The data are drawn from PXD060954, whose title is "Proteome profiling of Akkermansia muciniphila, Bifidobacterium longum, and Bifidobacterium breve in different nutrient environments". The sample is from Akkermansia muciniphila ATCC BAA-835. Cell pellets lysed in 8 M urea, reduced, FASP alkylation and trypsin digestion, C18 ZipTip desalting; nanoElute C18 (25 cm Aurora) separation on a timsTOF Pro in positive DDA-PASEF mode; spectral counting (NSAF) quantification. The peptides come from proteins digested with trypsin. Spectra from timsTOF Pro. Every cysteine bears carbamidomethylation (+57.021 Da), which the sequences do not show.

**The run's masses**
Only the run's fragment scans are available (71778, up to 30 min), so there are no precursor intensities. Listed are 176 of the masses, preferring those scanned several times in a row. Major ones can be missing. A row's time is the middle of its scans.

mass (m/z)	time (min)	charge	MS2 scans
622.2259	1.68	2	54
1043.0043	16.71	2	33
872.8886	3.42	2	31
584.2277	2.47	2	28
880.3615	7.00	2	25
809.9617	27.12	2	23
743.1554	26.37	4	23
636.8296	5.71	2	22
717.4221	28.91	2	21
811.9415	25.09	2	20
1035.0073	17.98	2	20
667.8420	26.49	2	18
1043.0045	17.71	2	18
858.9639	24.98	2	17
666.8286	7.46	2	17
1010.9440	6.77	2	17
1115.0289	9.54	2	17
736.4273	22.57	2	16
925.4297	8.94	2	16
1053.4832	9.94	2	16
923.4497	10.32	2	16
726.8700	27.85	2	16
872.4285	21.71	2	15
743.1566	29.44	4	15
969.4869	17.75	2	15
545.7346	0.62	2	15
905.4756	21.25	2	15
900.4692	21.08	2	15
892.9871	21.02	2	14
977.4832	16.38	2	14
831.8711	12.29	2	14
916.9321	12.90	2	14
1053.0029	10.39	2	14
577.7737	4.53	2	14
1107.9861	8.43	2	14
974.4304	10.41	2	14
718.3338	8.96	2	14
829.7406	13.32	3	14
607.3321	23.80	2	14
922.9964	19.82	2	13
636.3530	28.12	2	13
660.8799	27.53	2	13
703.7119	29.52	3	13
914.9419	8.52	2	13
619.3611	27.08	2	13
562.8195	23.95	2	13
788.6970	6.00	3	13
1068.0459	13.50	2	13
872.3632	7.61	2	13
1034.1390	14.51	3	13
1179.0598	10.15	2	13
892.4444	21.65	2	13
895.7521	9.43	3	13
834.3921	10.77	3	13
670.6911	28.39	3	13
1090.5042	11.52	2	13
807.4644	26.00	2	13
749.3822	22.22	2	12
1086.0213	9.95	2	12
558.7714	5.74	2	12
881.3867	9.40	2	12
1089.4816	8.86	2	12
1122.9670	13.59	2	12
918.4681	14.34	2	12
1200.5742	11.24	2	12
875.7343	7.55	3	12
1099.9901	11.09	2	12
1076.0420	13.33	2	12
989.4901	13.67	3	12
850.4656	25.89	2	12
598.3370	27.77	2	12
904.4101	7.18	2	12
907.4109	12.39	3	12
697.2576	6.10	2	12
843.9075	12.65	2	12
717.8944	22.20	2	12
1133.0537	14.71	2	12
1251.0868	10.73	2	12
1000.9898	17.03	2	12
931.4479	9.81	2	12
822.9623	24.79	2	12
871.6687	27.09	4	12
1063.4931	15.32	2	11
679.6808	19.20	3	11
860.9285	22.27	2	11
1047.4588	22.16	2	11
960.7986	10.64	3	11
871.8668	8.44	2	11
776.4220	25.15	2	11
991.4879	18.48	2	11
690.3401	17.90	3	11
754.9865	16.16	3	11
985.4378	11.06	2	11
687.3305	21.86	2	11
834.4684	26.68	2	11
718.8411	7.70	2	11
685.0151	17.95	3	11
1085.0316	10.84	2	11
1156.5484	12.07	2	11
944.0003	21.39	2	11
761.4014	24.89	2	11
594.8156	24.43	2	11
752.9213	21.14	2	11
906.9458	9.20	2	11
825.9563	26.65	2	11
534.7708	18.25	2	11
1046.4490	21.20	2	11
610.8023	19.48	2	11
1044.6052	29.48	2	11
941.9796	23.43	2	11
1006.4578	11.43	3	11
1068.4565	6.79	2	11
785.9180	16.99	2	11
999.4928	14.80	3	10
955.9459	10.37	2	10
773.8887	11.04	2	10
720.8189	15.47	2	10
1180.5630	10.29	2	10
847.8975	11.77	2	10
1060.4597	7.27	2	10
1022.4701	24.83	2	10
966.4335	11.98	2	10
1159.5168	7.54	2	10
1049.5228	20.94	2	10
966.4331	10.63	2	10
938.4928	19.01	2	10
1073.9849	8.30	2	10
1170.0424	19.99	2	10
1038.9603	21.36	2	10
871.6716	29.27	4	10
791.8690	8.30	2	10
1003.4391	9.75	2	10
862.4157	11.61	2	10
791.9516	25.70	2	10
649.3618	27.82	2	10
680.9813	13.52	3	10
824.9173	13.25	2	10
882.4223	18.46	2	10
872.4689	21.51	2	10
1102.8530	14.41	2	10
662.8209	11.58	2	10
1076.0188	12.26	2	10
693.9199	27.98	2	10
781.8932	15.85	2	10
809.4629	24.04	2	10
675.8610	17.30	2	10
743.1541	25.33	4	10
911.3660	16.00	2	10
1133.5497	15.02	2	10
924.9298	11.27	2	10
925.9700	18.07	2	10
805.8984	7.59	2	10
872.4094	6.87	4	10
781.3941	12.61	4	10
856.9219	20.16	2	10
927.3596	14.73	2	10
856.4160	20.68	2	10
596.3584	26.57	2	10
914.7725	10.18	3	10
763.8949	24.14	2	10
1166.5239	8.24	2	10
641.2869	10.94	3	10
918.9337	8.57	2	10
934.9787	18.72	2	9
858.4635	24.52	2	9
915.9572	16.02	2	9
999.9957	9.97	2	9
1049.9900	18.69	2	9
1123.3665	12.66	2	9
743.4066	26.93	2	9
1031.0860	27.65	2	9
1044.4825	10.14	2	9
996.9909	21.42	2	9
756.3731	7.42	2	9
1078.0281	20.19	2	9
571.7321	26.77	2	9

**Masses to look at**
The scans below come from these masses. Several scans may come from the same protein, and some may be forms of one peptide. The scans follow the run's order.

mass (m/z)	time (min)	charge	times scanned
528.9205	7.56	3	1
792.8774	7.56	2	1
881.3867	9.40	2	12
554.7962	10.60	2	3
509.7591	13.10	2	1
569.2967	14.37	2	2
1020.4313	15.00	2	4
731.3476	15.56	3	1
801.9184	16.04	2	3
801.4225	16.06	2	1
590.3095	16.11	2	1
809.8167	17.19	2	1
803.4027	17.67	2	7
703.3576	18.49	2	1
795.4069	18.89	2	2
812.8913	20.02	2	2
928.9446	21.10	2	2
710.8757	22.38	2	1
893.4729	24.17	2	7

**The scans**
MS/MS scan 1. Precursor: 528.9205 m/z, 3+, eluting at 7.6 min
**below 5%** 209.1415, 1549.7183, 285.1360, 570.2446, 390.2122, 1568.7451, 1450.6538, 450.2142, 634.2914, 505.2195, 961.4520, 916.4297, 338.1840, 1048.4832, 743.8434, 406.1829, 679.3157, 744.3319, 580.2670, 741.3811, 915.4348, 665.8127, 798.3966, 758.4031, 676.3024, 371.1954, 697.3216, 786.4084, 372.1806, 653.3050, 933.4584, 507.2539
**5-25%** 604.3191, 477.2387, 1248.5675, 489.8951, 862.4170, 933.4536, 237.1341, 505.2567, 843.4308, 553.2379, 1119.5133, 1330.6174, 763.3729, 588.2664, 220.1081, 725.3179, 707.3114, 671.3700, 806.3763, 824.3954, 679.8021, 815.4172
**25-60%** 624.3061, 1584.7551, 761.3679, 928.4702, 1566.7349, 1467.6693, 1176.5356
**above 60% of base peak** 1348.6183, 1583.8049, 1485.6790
Proposed sequence: VHTAGADATHFSNTR (firm)
From: Alpha-1,3-galactosidase B (glaB, B2UNU8)
Peak assignments: a2+ (209.1415) | b2+ (237.1341) | int(HF) (285.1360) | b3+ (338.1840) | y6-H2O++ (372.1806) | y3+ (390.2122) | y13+++ (450.2142) | y4+ (477.2387) | y11-NH3++ (580.2670) | y5+ (624.3061) | b7-H2O+ (634.2914) | y13-H2O++ (665.8127) | b14-NH3++ (697.3216) | y6-NH3+ (744.3319) | y6+ (761.3679) | b9-H2O+ (806.3763) | b9+ (824.3954) | y7+ (862.4170) | y8-H2O+ (915.4348) | y8-NH3+ (916.4297) | y8+ (933.4536) | b10+ (961.4520) | y9+ (1048.4832) | y10+ (1119.5133) | y11+ (1176.5356) | y13-H2O+ (1330.6174) | y13+ (1348.6183) | y14-H2O+ (1467.6693) | y14+ (1485.6790) | prec+ (1584.7551)
Probably co-isolated: RLQEGTTGHVVCAR, charge 3, m/z 528.61; its peaks: y3+ (406.1829) | y4+ (505.2567) | y5+ (604.3191) | y6+ (741.3811) | b7+ (786.4084) | b8+ (843.4308)

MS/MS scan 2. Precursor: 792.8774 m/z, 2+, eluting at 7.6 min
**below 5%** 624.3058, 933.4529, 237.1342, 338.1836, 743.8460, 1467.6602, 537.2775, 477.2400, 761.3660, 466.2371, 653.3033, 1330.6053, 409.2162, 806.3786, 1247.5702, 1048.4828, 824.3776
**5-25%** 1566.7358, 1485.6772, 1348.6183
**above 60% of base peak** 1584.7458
Same neutral mass as scan 1, in a different charge state and at about the same time. Recurring here: scan 1's b9+, y4+, y5+, y6+, y8+, y9+, y13+ and y14+.
Proposed sequence: VHTAGADATHFSNTR (firm)
From: Alpha-1,3-galactosidase B (glaB, B2UNU8)
Peak assignments: b2+ (237.1342) | b3+ (338.1836) | b4+ (409.2162) | b5+ (466.2371) | y4+ (477.2400) | b6+ (537.2775) | y5+ (624.3058) | y6+ (761.3660) | b9-H2O+ (806.3786) | b9+ (824.3776) | y8+ (933.4529) | y9+ (1048.4828) | y12+ (1247.5702) | y13-H2O+ (1330.6053) | y13+ (1348.6183) | y14-H2O+ (1467.6602) | y14+ (1485.6772) | prec+ (1584.7458)

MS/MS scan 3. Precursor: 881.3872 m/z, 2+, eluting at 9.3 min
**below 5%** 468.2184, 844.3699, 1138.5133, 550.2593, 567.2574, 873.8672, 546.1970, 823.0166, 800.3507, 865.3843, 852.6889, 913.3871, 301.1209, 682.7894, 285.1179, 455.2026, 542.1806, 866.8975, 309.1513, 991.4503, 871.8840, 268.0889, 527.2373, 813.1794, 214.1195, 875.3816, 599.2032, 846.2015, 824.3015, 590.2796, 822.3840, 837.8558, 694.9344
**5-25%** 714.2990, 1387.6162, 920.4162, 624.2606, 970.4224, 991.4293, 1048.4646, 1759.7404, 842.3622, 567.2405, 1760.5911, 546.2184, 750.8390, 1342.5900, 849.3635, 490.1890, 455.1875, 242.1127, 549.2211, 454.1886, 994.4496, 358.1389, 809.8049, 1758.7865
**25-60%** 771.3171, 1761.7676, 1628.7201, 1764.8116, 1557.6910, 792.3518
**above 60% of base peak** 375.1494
Proposed sequence: no peptide assigned

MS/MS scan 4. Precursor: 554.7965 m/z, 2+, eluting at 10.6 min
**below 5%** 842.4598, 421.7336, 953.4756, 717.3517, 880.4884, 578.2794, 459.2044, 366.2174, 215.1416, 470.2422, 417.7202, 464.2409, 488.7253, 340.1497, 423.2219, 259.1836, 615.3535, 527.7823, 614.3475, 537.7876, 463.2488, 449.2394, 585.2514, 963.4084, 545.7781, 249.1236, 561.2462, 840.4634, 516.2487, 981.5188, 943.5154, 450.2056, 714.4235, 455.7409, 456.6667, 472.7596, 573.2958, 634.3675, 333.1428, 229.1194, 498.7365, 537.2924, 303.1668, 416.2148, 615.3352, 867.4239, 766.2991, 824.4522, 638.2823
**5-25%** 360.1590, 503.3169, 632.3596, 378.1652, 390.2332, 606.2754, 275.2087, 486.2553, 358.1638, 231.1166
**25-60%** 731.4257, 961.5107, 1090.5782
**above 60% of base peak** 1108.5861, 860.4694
Proposed sequence: FTEVEIDKK (firm)
From: Alpha-1,3-galactosidase B (glaB, B2UNU8)
Peak assignments: int(EV) (229.1194) | b2+ (249.1236) | y2+ (275.2087) | y6++ (366.2174) | b3+ (378.1652) | y3+ (390.2332) | y7-H2O++ (421.7336) | int(TEVE) (459.2044) | int(EIDK) (486.2553) | y4+ (503.3169) | a5+ (578.2794) | b5+ (606.2754) | y5-H2O+ (614.3475) | y5-NH3+ (615.3352) | y5+ (632.3596) | y6+ (731.4257) | y7-H2O+ (842.4598) | y7+ (860.4694) | y8-H2O+ (943.5154) | y8+ (961.5107) | prec+ (1108.5861)

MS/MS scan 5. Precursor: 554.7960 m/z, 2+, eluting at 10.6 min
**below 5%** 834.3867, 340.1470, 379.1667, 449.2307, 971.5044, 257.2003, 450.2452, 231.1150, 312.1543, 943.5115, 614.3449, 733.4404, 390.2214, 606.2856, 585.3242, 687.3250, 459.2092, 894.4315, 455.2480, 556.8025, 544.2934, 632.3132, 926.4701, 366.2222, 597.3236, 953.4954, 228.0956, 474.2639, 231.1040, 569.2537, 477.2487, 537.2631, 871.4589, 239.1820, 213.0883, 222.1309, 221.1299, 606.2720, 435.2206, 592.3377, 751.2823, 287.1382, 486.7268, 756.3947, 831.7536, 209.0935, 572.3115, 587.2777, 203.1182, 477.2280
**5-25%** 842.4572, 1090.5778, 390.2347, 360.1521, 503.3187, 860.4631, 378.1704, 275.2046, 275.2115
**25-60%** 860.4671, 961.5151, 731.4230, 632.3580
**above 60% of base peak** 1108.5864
Same precursor as scan 4 and at about the same time. Shared peaks include scan 4's y2+, y3+, y4+, y5+, y6+, y6++, y7+ and y8+.
Proposed sequence: FTEVEIDKK (firm)
From: Alpha-1,3-galactosidase B (glaB, B2UNU8)
Peak assignments: a2+ (221.1299) | b2-H2O+ (231.1150) | y2+ (275.2046) | b3-H2O+ (360.1521) | y6++ (366.2222) | b3+ (378.1704) | y3+ (390.2347) | int(TEVE) (459.2092) | b4+ (477.2280) | y4+ (503.3187) | b5+ (606.2720) | y5-H2O+ (614.3449) | y5+ (632.3580) | y6+ (731.4230) | b7+ (834.3867) | y7-H2O+ (842.4572) | y7+ (860.4671) | y8-H2O+ (943.5115) | y8+ (961.5151) | prec+ (1108.5864)

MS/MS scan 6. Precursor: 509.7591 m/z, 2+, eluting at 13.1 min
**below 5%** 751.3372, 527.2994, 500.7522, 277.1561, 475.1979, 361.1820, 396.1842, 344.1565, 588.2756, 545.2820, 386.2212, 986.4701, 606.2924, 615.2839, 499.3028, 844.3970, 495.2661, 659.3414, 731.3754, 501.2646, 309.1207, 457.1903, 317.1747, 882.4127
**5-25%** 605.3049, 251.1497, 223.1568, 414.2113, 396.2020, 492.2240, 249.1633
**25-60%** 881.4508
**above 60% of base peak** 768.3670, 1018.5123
Proposed sequence: HLYLMADR (firm)
From: Alpha-1,3-galactosidase B (glaB, B2UNU8)
Peak assignments: a2+ (223.1568) | b2+ (251.1497) | int(LY) (277.1561) | y3-NH3+ (344.1565) | y3+ (361.1820) | a3+ (386.2212) | b3-H2O+ (396.2020) | b3+ (414.2113) | y4-NH3+ (475.1979) | y4+ (492.2240) | a4+ (499.3028) | prec-H2O++ (500.7522) | b4+ (527.2994) | y5-NH3+ (588.2756) | y5+ (605.3049) | y6-NH3+ (751.3372) | y6+ (768.3670) | b7+ (844.3970) | y7+ (881.4508) | prec+ (1018.5123)

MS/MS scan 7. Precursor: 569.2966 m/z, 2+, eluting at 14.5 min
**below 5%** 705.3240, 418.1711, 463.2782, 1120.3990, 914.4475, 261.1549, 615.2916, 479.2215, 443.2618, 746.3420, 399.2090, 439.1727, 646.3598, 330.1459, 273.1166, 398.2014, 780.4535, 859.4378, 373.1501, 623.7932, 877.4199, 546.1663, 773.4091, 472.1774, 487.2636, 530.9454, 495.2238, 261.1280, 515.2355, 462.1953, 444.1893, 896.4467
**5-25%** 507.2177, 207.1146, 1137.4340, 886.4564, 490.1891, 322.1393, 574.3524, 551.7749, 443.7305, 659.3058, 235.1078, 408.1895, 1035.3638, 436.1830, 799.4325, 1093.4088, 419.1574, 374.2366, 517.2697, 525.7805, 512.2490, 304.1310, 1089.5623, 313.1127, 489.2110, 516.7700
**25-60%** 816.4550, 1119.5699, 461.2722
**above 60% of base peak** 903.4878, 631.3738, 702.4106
Proposed sequence: SFSNAGLSIGGK (firm)
From: Alpha-1,3-galactosidase B (glaB, B2UNU8)
Peak assignments: a2+ (207.1146) | b2+ (235.1078) | y3+ (261.1549) | int(SNA) (273.1166) | b3-H2O+ (304.1310) | b3+ (322.1393) | y4+ (374.2366) | a4+ (408.1895) | b4-H2O+ (418.1711) | b4-NH3+ (419.1574) | b4+ (436.1830) | y5-H2O+ (443.2618) | y10-NH3++ (443.7305) | y5+ (461.2722) | a5+ (479.2215) | b5-H2O+ (489.2110) | b5-NH3+ (490.1891) | b5+ (507.2177) | y11-H2O++ (516.7700) | y11-NH3++ (517.2697) | y11++ (525.7805) | y6+ (574.3524) | y7+ (631.3738) | b7-H2O+ (659.3058) | y8+ (702.4106) | b8-H2O+ (746.3420) | y9-NH3+ (799.4325) | y9+ (816.4550) | b9-H2O+ (859.4378) | y10-NH3+ (886.4564) | y10+ (903.4878)

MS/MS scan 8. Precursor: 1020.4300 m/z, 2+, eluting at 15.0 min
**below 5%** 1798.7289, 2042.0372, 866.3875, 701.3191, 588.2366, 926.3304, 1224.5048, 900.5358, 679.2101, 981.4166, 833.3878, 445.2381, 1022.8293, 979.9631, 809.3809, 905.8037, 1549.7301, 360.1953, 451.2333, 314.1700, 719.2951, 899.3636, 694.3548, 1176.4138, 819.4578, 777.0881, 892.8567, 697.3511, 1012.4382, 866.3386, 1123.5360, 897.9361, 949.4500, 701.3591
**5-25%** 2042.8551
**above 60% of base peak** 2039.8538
Proposed sequence: LEGACGIDDGADGDGSVEFR (good)
From: Alpha-1,3-galactosidase B (glaB, B2UNU8)
Peak assignments: y3+ (451.2333) | b6+ (588.2366) | y6+ (694.3548) | b7+ (701.3191) | y7+ (809.3809) | y8+ (866.3875) | y18++ (899.3636) | y9+ (981.4166) | y12+ (1224.5048) | prec+ (2039.8538)

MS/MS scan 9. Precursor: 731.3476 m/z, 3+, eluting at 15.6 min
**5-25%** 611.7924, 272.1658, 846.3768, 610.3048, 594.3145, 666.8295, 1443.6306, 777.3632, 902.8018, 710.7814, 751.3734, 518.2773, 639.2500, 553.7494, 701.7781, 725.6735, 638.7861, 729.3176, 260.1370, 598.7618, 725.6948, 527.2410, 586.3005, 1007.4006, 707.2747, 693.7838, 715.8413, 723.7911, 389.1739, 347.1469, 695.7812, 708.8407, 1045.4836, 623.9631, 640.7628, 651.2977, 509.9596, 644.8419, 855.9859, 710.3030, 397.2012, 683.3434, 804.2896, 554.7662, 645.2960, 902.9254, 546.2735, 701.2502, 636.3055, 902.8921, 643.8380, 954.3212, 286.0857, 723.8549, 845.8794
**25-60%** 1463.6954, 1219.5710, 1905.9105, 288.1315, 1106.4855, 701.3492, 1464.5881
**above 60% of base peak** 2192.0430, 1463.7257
Proposed sequence: TWTLEDCKLENTPSDQVR (good)
From: Alpha-1,3-galactosidase B (glaB, B2UNU8)
Peak assignments: a2+ (260.1370) | b2+ (288.1315) | b3+ (389.1739) | b10++ (638.7861) | y11++ (643.8380) | y6-H2O+ (683.3434) | y6+ (701.3492) | y12++ (723.8549) | prec-NH3+++ (725.6735) | y14++ (845.8794) | y9+ (1045.4836)

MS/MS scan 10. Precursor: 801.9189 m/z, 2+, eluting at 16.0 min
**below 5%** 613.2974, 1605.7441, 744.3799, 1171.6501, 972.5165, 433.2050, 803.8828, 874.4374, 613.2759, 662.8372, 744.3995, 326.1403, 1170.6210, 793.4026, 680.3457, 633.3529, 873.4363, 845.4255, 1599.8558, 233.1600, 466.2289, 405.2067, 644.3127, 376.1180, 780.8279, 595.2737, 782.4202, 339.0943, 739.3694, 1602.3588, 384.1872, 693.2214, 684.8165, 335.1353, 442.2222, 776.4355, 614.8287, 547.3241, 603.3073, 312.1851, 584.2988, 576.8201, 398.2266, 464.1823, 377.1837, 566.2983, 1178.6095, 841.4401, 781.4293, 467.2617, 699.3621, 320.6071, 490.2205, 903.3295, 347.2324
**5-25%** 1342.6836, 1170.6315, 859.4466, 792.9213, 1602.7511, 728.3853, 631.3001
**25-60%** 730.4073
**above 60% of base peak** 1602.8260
Proposed sequence: FIN[Deamidated]GPTLEPGGTATVK (good)
From: Alpha-1,3-galactosidase B (glaB, B2UNU8)
Peak assignments: y3+ (347.2324) | int(PGGTA) (384.1872) | b4+ (433.2050) | y12-H2O++ (576.8201) | a6+ (603.3073) | b6-H2O+ (613.2974) | b6+ (631.3001) | y7+ (633.3529) | y14-H2O++ (662.8372) | y15++ (728.3853) | y8+ (730.4073) | b7+ (744.3995) | prec-H2O++ (792.9213) | prec-NH3++ (793.4026) | y9-H2O+ (841.4401) | y9+ (859.4466) | b8+ (873.4363) | y12+ (1170.6315) | y14+ (1342.6836) | prec+ (1602.8260)

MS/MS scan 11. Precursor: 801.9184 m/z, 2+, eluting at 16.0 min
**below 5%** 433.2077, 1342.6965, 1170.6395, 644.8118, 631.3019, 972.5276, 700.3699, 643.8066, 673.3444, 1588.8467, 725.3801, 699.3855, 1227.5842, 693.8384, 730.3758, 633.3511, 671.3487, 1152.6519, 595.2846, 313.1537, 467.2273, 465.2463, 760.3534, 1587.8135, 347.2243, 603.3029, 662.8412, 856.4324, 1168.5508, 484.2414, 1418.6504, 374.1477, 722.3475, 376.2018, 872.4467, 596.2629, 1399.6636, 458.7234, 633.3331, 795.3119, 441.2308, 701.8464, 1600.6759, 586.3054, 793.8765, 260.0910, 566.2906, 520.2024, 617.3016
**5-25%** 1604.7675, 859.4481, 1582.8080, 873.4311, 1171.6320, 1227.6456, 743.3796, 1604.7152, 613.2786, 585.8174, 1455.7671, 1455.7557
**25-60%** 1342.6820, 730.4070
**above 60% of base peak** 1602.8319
The same precursor as scan 10 and at about the same time. The peaks in common include that scan's b6+, b8+, y3+, y7+, y8+, y9+, y12+ and y14+.
Proposed sequence: FIN[Deamidated]GPTLEPGGTATVK (firm)
From: Alpha-1,3-galactosidase B (glaB, B2UNU8)
Peak assignments: y3+ (347.2243) | b4+ (433.2077) | int(PTLE) (441.2308) | y12++ (585.8174) | b6+ (631.3019) | y7+ (633.3511) | y14-H2O++ (662.8412) | y8+ (730.4070) | y9+ (859.4481) | b8+ (873.4311) | y10+ (972.5276) | b12-NH3+ (1168.5508) | y12+ (1170.6395) | y13+ (1227.6456) | y14+ (1342.6820) | y15+ (1455.7671) | prec+ (1602.8319)

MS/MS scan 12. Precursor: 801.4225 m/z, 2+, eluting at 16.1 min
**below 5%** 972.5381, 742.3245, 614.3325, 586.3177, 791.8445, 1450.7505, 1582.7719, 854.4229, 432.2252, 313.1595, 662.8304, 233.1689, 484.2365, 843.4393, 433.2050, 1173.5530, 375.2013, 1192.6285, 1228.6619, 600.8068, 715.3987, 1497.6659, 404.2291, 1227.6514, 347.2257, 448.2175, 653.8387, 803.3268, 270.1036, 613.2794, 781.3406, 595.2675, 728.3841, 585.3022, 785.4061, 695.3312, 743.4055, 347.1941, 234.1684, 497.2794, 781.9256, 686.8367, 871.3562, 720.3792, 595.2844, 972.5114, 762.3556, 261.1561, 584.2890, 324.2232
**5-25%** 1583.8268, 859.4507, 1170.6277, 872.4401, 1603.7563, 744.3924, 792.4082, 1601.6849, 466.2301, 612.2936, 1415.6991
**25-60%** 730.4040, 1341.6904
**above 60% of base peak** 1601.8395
Relative to scan 11, the neutral mass is about 0.99 Da lighter. Recurring here: that scan's y3+, y8+, y9+, y10+, y12+ and y13+. Shifted by that mass: scan 11's b4+ to 432.2252, b8+ to 872.4401, y14+ to 1341.6904.
Proposed sequence: FINGPTLEPGGTATVK (good)
From: Alpha-1,3-galactosidase B (glaB, B2UNU8)
Peak assignments: a2+ (233.1689) | b2+ (261.1561) | y3+ (347.2257) | b3+ (375.2013) | a4+ (404.2291) | b4+ (432.2252) | y13++ (614.3325) | y14-NH3++ (662.8304) | y8+ (730.4040) | b7+ (743.4055) | prec-H2O++ (792.4082) | b8-H2O+ (854.4229) | y9+ (859.4507) | b8+ (872.4401) | y10+ (972.5381) | y12+ (1170.6277) | y13+ (1227.6514) | y13+ 13C (1228.6619) | y14+ (1341.6904) | prec+ (1601.8395)

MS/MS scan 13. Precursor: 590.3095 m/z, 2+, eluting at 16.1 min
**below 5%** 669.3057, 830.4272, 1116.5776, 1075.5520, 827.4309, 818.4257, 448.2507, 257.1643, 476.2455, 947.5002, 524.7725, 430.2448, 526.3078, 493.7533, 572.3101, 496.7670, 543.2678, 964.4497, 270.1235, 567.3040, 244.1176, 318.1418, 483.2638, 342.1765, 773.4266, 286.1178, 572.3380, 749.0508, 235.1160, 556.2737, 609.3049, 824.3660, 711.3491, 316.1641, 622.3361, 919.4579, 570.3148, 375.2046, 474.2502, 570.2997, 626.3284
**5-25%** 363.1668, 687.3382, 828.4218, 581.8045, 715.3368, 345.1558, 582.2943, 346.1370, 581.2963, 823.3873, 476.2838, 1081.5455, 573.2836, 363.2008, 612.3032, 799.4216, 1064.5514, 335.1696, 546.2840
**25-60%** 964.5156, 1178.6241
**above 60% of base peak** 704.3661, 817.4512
Proposed sequence: NTFINNLTSR (firm)
From: Alpha-1,3-galactosidase B (glaB, B2UNU8)
Peak assignments: a3+ (335.1696) | int(INN) (342.1765) | b3-H2O+ (345.1558) | b3-NH3+ (346.1370) | b3+ (363.1668) | y3+ (363.2008) | int(FIN) (375.2046) | y8-NH3++ (474.2502) | b4+ (476.2455) | y4+ (476.2838) | y9-NH3++ (524.7725) | y5-H2O+ (572.3101) | prec-H2O++ (581.2963) | prec-NH3++ (581.8045) | y6-NH3+ (687.3382) | y6+ (704.3661) | b7-H2O+ (799.4216) | y7+ (817.4512) | y8-NH3+ (947.5002) | y8+ (964.5156)

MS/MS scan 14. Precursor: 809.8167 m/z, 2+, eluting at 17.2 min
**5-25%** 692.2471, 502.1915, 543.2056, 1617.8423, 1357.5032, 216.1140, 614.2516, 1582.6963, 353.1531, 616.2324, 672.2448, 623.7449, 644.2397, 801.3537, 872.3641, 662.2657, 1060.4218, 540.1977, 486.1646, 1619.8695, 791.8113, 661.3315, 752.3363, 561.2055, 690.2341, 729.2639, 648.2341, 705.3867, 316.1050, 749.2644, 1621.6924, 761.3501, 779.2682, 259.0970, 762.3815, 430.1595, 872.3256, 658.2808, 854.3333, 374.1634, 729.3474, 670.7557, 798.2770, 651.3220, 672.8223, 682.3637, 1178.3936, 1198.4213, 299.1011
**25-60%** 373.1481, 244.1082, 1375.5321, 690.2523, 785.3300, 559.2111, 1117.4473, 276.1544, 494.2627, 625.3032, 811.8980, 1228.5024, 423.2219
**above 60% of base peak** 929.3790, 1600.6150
Proposed sequence: GWEEGMGSCMAFEK (firm)
From: Alpha-1,3-galactosidase B (glaB, B2UNU8)
Peak assignments: a2+ (216.1140) | b2+ (244.1082) | y2+ (276.1544) | b3+ (373.1481) | y3+ (423.2219) | y4+ (494.2627) | b4+ (502.1915) | b5+ (559.2111) | y11++ (623.7449) | y5+ (625.3032) | b6-H2O+ (672.2448) | b6+ (690.2523) | b7-H2O+ (729.2639) | y6+ (785.3300) | y7+ (872.3641) | y8+ (929.3790) | y9+ (1060.4218) | y10+ (1117.4473) | b11-H2O+ (1178.3936) | y12-H2O+ (1357.5032) | y12+ (1375.5321)

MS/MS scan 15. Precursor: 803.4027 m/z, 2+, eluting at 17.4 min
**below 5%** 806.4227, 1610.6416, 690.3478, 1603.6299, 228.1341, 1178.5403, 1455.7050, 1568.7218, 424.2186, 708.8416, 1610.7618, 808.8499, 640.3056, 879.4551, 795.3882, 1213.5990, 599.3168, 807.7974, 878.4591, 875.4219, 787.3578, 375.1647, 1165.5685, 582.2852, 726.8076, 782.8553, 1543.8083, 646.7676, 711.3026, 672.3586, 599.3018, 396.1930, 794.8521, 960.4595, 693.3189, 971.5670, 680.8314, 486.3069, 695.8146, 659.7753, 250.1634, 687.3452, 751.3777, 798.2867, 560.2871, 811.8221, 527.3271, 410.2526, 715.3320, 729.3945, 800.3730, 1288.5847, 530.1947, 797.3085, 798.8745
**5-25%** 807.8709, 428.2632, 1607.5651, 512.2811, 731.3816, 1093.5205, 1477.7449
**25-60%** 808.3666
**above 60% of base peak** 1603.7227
Proposed sequence: GAVVNASEFGM[Oxidation]VPGVR (firm)
From: Alpha-1,3-galactosidase B (glaB, B2UNU8)
Peak assignments: b3+ (228.1341) | y4-H2O+ (410.2526) | b5-NH3+ (424.2186) | y4+ (428.2632) | b6+ (512.2811) | y5+ (527.3271) | b7-NH3+ (582.2852) | b7+ (599.3168) | y12++ (640.3056) | y13-H2O++ (680.8314) | y7+ (731.3816) | b9+ (875.4219) | y8+ (878.4591) | y11+ (1165.5685) | b12+ (1178.5403) | y14+ (1477.7449)

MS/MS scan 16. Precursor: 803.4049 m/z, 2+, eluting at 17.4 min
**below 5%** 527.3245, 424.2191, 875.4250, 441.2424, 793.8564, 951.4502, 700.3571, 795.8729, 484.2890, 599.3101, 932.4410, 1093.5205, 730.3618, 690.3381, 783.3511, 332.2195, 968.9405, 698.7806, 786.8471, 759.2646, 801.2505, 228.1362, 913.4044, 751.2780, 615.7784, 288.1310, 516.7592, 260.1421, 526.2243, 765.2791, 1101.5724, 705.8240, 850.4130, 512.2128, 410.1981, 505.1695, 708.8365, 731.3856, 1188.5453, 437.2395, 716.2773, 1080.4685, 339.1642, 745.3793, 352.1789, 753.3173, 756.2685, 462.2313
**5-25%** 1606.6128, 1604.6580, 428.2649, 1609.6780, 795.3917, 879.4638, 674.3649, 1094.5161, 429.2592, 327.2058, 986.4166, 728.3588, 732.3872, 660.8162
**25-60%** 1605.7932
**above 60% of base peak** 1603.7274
Same precursor as scan 15 and at about the same time. Shared peaks include scan 15's b3+, b7+, b9+, y4+, y5+ and y7+.
Proposed sequence: GAVVNASEFGM[Oxidation]VPGVR (firm)
From: Alpha-1,3-galactosidase B (glaB, B2UNU8)
Peak assignments: b3+ (228.1362) | b4+ (327.2058) | b5-NH3+ (424.2191) | y4+ (428.2649) | b5+ (441.2424) | y5+ (527.3245) | b7+ (599.3101) | y6+ (674.3649) | a8+ (700.3571) | b8+ (728.3588) | y14-H2O++ (730.3618) | y7+ (731.3856) | b9+ (875.4250) | b10+ (932.4410) | y10+ (1094.5161) | y11-CH4SO+ (1101.5724) | prec+ (1605.7932)

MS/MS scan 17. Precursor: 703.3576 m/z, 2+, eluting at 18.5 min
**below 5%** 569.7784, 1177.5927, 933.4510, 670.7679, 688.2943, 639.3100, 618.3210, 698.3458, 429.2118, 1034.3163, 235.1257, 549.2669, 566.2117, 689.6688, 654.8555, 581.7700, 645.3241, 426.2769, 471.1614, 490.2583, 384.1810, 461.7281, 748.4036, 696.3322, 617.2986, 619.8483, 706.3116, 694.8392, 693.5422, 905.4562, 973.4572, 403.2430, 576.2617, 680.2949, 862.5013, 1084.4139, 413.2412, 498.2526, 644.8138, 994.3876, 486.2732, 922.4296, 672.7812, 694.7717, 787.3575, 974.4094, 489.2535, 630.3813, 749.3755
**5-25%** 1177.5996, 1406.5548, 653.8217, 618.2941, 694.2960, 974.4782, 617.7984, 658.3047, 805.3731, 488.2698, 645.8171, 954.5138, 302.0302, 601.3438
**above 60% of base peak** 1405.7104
Proposed sequence: VEGN[Deamidated]GSLFLFHGK (tentative)
From: Alpha-1,3-galactosidase B (glaB, B2UNU8), if the peptide is right
Peak assignments: y4+ (488.2698) | y5+ (601.3438) | y12-H2O++ (644.8138) | y12++ (653.8217) | b7+ (658.3047) | prec-NH3++ (694.8392) | y6+ (748.4036) | b8-H2O+ (787.3575) | b8+ (805.3731) | y11+ (1177.5996) | prec+ (1405.7104)

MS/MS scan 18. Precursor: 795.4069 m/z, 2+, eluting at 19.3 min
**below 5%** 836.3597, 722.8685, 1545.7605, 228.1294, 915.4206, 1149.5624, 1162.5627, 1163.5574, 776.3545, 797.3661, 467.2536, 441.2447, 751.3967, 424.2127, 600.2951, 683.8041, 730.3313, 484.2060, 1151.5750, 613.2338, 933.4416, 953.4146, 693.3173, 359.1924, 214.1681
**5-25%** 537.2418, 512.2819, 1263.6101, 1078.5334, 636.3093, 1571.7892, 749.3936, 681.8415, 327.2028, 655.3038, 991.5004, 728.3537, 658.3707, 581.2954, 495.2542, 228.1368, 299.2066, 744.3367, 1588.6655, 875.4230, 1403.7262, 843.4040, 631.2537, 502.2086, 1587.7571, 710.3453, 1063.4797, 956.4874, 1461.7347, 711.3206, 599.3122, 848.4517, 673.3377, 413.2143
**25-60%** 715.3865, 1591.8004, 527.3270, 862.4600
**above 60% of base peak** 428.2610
Against scan 15, the neutral mass is about 15.99 Da lighter. The peaks in common include scan 15's b3+, b6+, b7+, b9+, y4+ and y5+. Moved by the same mass: scan 15's b12+ to 1162.5627, y7+ to 715.3865, y8+ to 862.4600, y11+ to 1149.5624, y14+ to 1461.7347.
Proposed sequence: GAVVNASEFGMVPGVR (firm)
From: Alpha-1,3-galactosidase B (glaB, B2UNU8)
Peak assignments: b3+ (228.1368) | a4+ (299.2066) | b4+ (327.2028) | b5-NH3+ (424.2127) | y4+ (428.2610) | b5+ (441.2447) | b6-NH3+ (495.2542) | b6+ (512.2819) | y5+ (527.3270) | b7-H2O+ (581.2954) | b7+ (599.3122) | y6+ (658.3707) | y13-NH3++ (673.3377) | y13++ (681.8415) | b8-H2O+ (710.3453) | b8-NH3+ (711.3206) | y7+ (715.3865) | y14-NH3++ (722.8685) | b8+ (728.3537) | y8+ (862.4600) | b9+ (875.4230) | b10-NH3+ (915.4206) | y9+ (991.5004) | b11+ (1063.4797) | y10+ (1078.5334) | y11+ (1149.5624) | b12+ (1162.5627) | b12+ 13C (1163.5574) | y12+ (1263.6101) | y14+ (1461.7347)
Probably co-isolated: TGDIDELVLVGGM[Oxidation]TR, charge 2, m/z 796.40; its peaks: y5+ (537.2418) | b6+ (631.2537) | y6+ (636.3093) | b7+ (744.3367) | y7+ (749.3936) | b8+ (843.4040) | b9+ (956.4874)

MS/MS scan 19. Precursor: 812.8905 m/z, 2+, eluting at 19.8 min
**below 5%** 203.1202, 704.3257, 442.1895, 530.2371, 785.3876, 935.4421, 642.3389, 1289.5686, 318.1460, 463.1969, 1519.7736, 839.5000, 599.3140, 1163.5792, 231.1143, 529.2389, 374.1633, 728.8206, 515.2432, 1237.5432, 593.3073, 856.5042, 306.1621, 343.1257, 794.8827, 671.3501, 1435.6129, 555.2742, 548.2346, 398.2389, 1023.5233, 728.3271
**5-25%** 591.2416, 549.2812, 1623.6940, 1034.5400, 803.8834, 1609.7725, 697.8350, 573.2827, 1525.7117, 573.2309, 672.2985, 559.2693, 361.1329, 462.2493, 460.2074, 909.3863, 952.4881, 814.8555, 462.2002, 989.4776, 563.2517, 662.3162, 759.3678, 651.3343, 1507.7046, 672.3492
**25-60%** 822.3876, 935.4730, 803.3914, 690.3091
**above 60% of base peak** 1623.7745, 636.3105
Proposed sequence: VMSGSEVLWSSGVMR (firm)
From: Alpha-1,3-galactosidase B (glaB, B2UNU8)
Peak assignments: a2+ (203.1202) | b2+ (231.1143) | y2+ (306.1621) | b3+ (318.1460) | int(SGSE) (361.1329) | b5+ (462.2002) | y4+ (462.2493) | y5+ (549.2812) | b6-H2O+ (573.2309) | y10-H2O++ (573.2827) | b6+ (591.2416) | y6+ (636.3105) | a7+ (662.3162) | b7-H2O+ (672.2985) | b7+ (690.3091) | y13++ (697.8350) | b8-H2O+ (785.3876) | b8+ (803.3914) | prec-H2O++ (803.8834) | y7+ (822.3876) | y8+ (935.4730) | b9+ (989.4776) | y9+ (1034.5400) | y10+ (1163.5792) | y14-H2O+ (1507.7046) | y14+ (1525.7117)
Probably co-isolated: NAVLNSAPYVAEFAR, charge 2, m/z 811.42; its peaks: b4+ (398.2389) | b6+ (599.3140) | y8+ (952.4881) | y9+ (1023.5233)

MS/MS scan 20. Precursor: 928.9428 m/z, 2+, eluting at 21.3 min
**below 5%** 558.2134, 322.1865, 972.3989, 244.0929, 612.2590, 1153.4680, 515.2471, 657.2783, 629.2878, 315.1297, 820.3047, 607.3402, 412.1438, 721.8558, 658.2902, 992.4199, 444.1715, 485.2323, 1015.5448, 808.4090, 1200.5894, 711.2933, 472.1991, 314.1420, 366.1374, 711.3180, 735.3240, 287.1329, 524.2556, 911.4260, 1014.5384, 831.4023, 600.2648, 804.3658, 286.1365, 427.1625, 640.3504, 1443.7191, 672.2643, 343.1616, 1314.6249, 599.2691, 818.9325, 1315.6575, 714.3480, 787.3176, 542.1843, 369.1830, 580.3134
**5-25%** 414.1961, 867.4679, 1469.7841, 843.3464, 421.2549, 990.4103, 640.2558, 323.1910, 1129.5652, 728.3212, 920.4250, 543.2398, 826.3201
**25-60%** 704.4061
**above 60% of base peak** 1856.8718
Proposed sequence: AGDAVENADFYPSVVFR (firm)
From: Alpha-1,3-galactosidase B (glaB, B2UNU8)
Peak assignments: b3+ (244.0929) | int(DAV) (286.1365) | a4+ (287.1329) | b4+ (315.1297) | y2+ (322.1865) | int(VEN) (343.1616) | b5+ (414.1961) | y3+ (421.2549) | a6+ (515.2471) | b6+ (543.2398) | a7+ (629.2878) | b7-NH3+ (640.2558) | b7+ (657.2783) | y6+ (704.4061) | b8-NH3+ (711.2933) | b8+ (728.3212) | b9-NH3+ (826.3201) | b9+ (843.3464) | y7+ (867.4679) | prec-NH3++ (920.4250) | b10-H2O+ (972.3989) | b10+ (990.4103) | y8+ (1014.5384) | y8+ 13C (1015.5448) | y9+ (1129.5652) | b11+ (1153.4680) | y10+ (1200.5894) | y11+ (1314.6249) | prec+ (1856.8718)

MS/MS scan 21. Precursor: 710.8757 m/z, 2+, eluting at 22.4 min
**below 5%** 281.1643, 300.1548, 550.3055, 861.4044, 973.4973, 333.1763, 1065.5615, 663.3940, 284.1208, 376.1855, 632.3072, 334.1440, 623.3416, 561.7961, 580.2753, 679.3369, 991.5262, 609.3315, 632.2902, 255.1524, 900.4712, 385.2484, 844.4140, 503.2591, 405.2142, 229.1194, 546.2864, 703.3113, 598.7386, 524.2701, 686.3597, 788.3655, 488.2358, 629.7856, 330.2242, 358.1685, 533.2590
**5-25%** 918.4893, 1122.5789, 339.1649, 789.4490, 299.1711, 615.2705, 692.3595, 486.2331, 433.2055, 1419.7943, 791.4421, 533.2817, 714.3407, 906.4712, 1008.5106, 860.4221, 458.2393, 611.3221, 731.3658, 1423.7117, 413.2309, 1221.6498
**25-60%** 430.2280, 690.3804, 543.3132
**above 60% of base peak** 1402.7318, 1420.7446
Proposed sequence: QAVGFEVFLPGEK (firm)
From: Alpha-1,3-galactosidase B (glaB, B2UNU8)
Peak assignments: int(EV) (229.1194) | b3-H2O+ (281.1643) | b3+ (299.1711) | y3+ (333.1763) | b4-NH3+ (339.1649) | int(FEV) (376.1855) | y4+ (430.2280) | int(VGFE) (433.2055) | b5-NH3+ (486.2331) | b5+ (503.2591) | y9++ (533.2817) | y5+ (543.3132) | y10++ (561.7961) | y11++ (611.3221) | b6-NH3+ (615.2705) | b6+ (632.3072) | y6+ (690.3804) | b7-NH3+ (714.3407) | b7+ (731.3658) | y7+ (789.4490) | b8-H2O+ (860.4221) | b8-NH3+ (861.4044) | y8-H2O+ (900.4712) | y8+ (918.4893) | b9+ (991.5262) | y9+ (1065.5615) | y10+ (1122.5789) | y11+ (1221.6498) | prec+ (1420.7446)

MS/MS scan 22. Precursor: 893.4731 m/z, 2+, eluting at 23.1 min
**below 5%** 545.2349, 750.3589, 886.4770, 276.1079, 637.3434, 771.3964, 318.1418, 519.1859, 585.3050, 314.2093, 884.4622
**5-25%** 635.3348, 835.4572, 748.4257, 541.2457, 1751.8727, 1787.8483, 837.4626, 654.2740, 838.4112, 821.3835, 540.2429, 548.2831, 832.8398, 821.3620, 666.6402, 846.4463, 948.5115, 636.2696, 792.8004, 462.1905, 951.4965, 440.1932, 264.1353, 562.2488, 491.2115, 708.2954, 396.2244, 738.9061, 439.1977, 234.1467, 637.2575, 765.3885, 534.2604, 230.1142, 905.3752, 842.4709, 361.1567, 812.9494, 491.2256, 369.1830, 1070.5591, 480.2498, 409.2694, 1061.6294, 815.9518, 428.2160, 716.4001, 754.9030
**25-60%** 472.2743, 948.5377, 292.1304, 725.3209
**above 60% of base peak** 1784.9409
Proposed sequence: YQFTNAIISIYPEVK (firm)
From: Alpha-1,3-galactosidase B (glaB, B2UNU8)
Peak assignments: a2+ (264.1353) | b2+ (292.1304) | int(IIS) (314.2093) | b3+ (439.1977) | y4+ (472.2743) | int(QFTN) (491.2256) | b4+ (540.2429) | y5+ (635.3348) | b5-H2O+ (636.2696) | b5-NH3+ (637.2575) | b6-NH3+ (708.2954) | b6+ (725.3209) | y13-H2O++ (738.9061) | y6+ (748.4257) | b7-NH3+ (821.3835) | y7+ (835.4572) | b7+ (838.4112) | prec-H2O++ (884.4622) | y8+ (948.5377) | b8+ (951.4965) | y9+ (1061.6294)

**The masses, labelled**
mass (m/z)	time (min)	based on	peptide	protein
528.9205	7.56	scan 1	VHTAGADATHFSNTR	glaB
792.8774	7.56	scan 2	VHTAGADATHFSNTR	glaB
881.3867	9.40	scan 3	not assigned	-
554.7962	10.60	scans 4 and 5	FTEVEIDKK	glaB
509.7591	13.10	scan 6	HLYLMADR	glaB
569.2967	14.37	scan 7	SFSNAGLSIGGK	glaB
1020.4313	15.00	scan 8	LEGACGIDDGADGDGSVEFR	glaB
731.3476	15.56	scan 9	TWTLEDCKLENTPSDQVR	glaB
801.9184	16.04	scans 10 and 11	FIN[Deamidated]GPTLEPGGTATVK	glaB
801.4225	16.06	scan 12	FINGPTLEPGGTATVK	glaB
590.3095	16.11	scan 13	NTFINNLTSR	glaB
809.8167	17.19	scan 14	GWEEGMGSCMAFEK	glaB
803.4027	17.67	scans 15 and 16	GAVVNASEFGM[Oxidation]VPGVR	glaB
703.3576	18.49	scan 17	VEGN[Deamidated]GSLFLFHGK (uncertain)	glaB, if the peptide is right
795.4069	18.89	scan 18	GAVVNASEFGMVPGVR	glaB
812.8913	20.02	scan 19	VMSGSEVLWSSGVMR	glaB
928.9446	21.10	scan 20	AGDAVENADFYPSVVFR	glaB
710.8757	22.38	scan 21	QAVGFEVFLPGEK	glaB
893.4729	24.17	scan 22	YQFTNAIISIYPEVK	glaB

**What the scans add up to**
- Scans 1, 2, 4, 5, 6, 7, 8, 9, 10, 11, 12, 13, 14, 15, 16, 18, 19, 20, 21 and 22: 14 peptides of Alpha-1,3-galactosidase B (glaB, B2UNU8). These scans cover residues 91-102, 129-163, 182-189, 216-231, 347-355, 372-385, 487-501, 545-557, 560-575, 599-615, 673-697 and 774-791 of its 794 residues. Scan 17 may belong here too.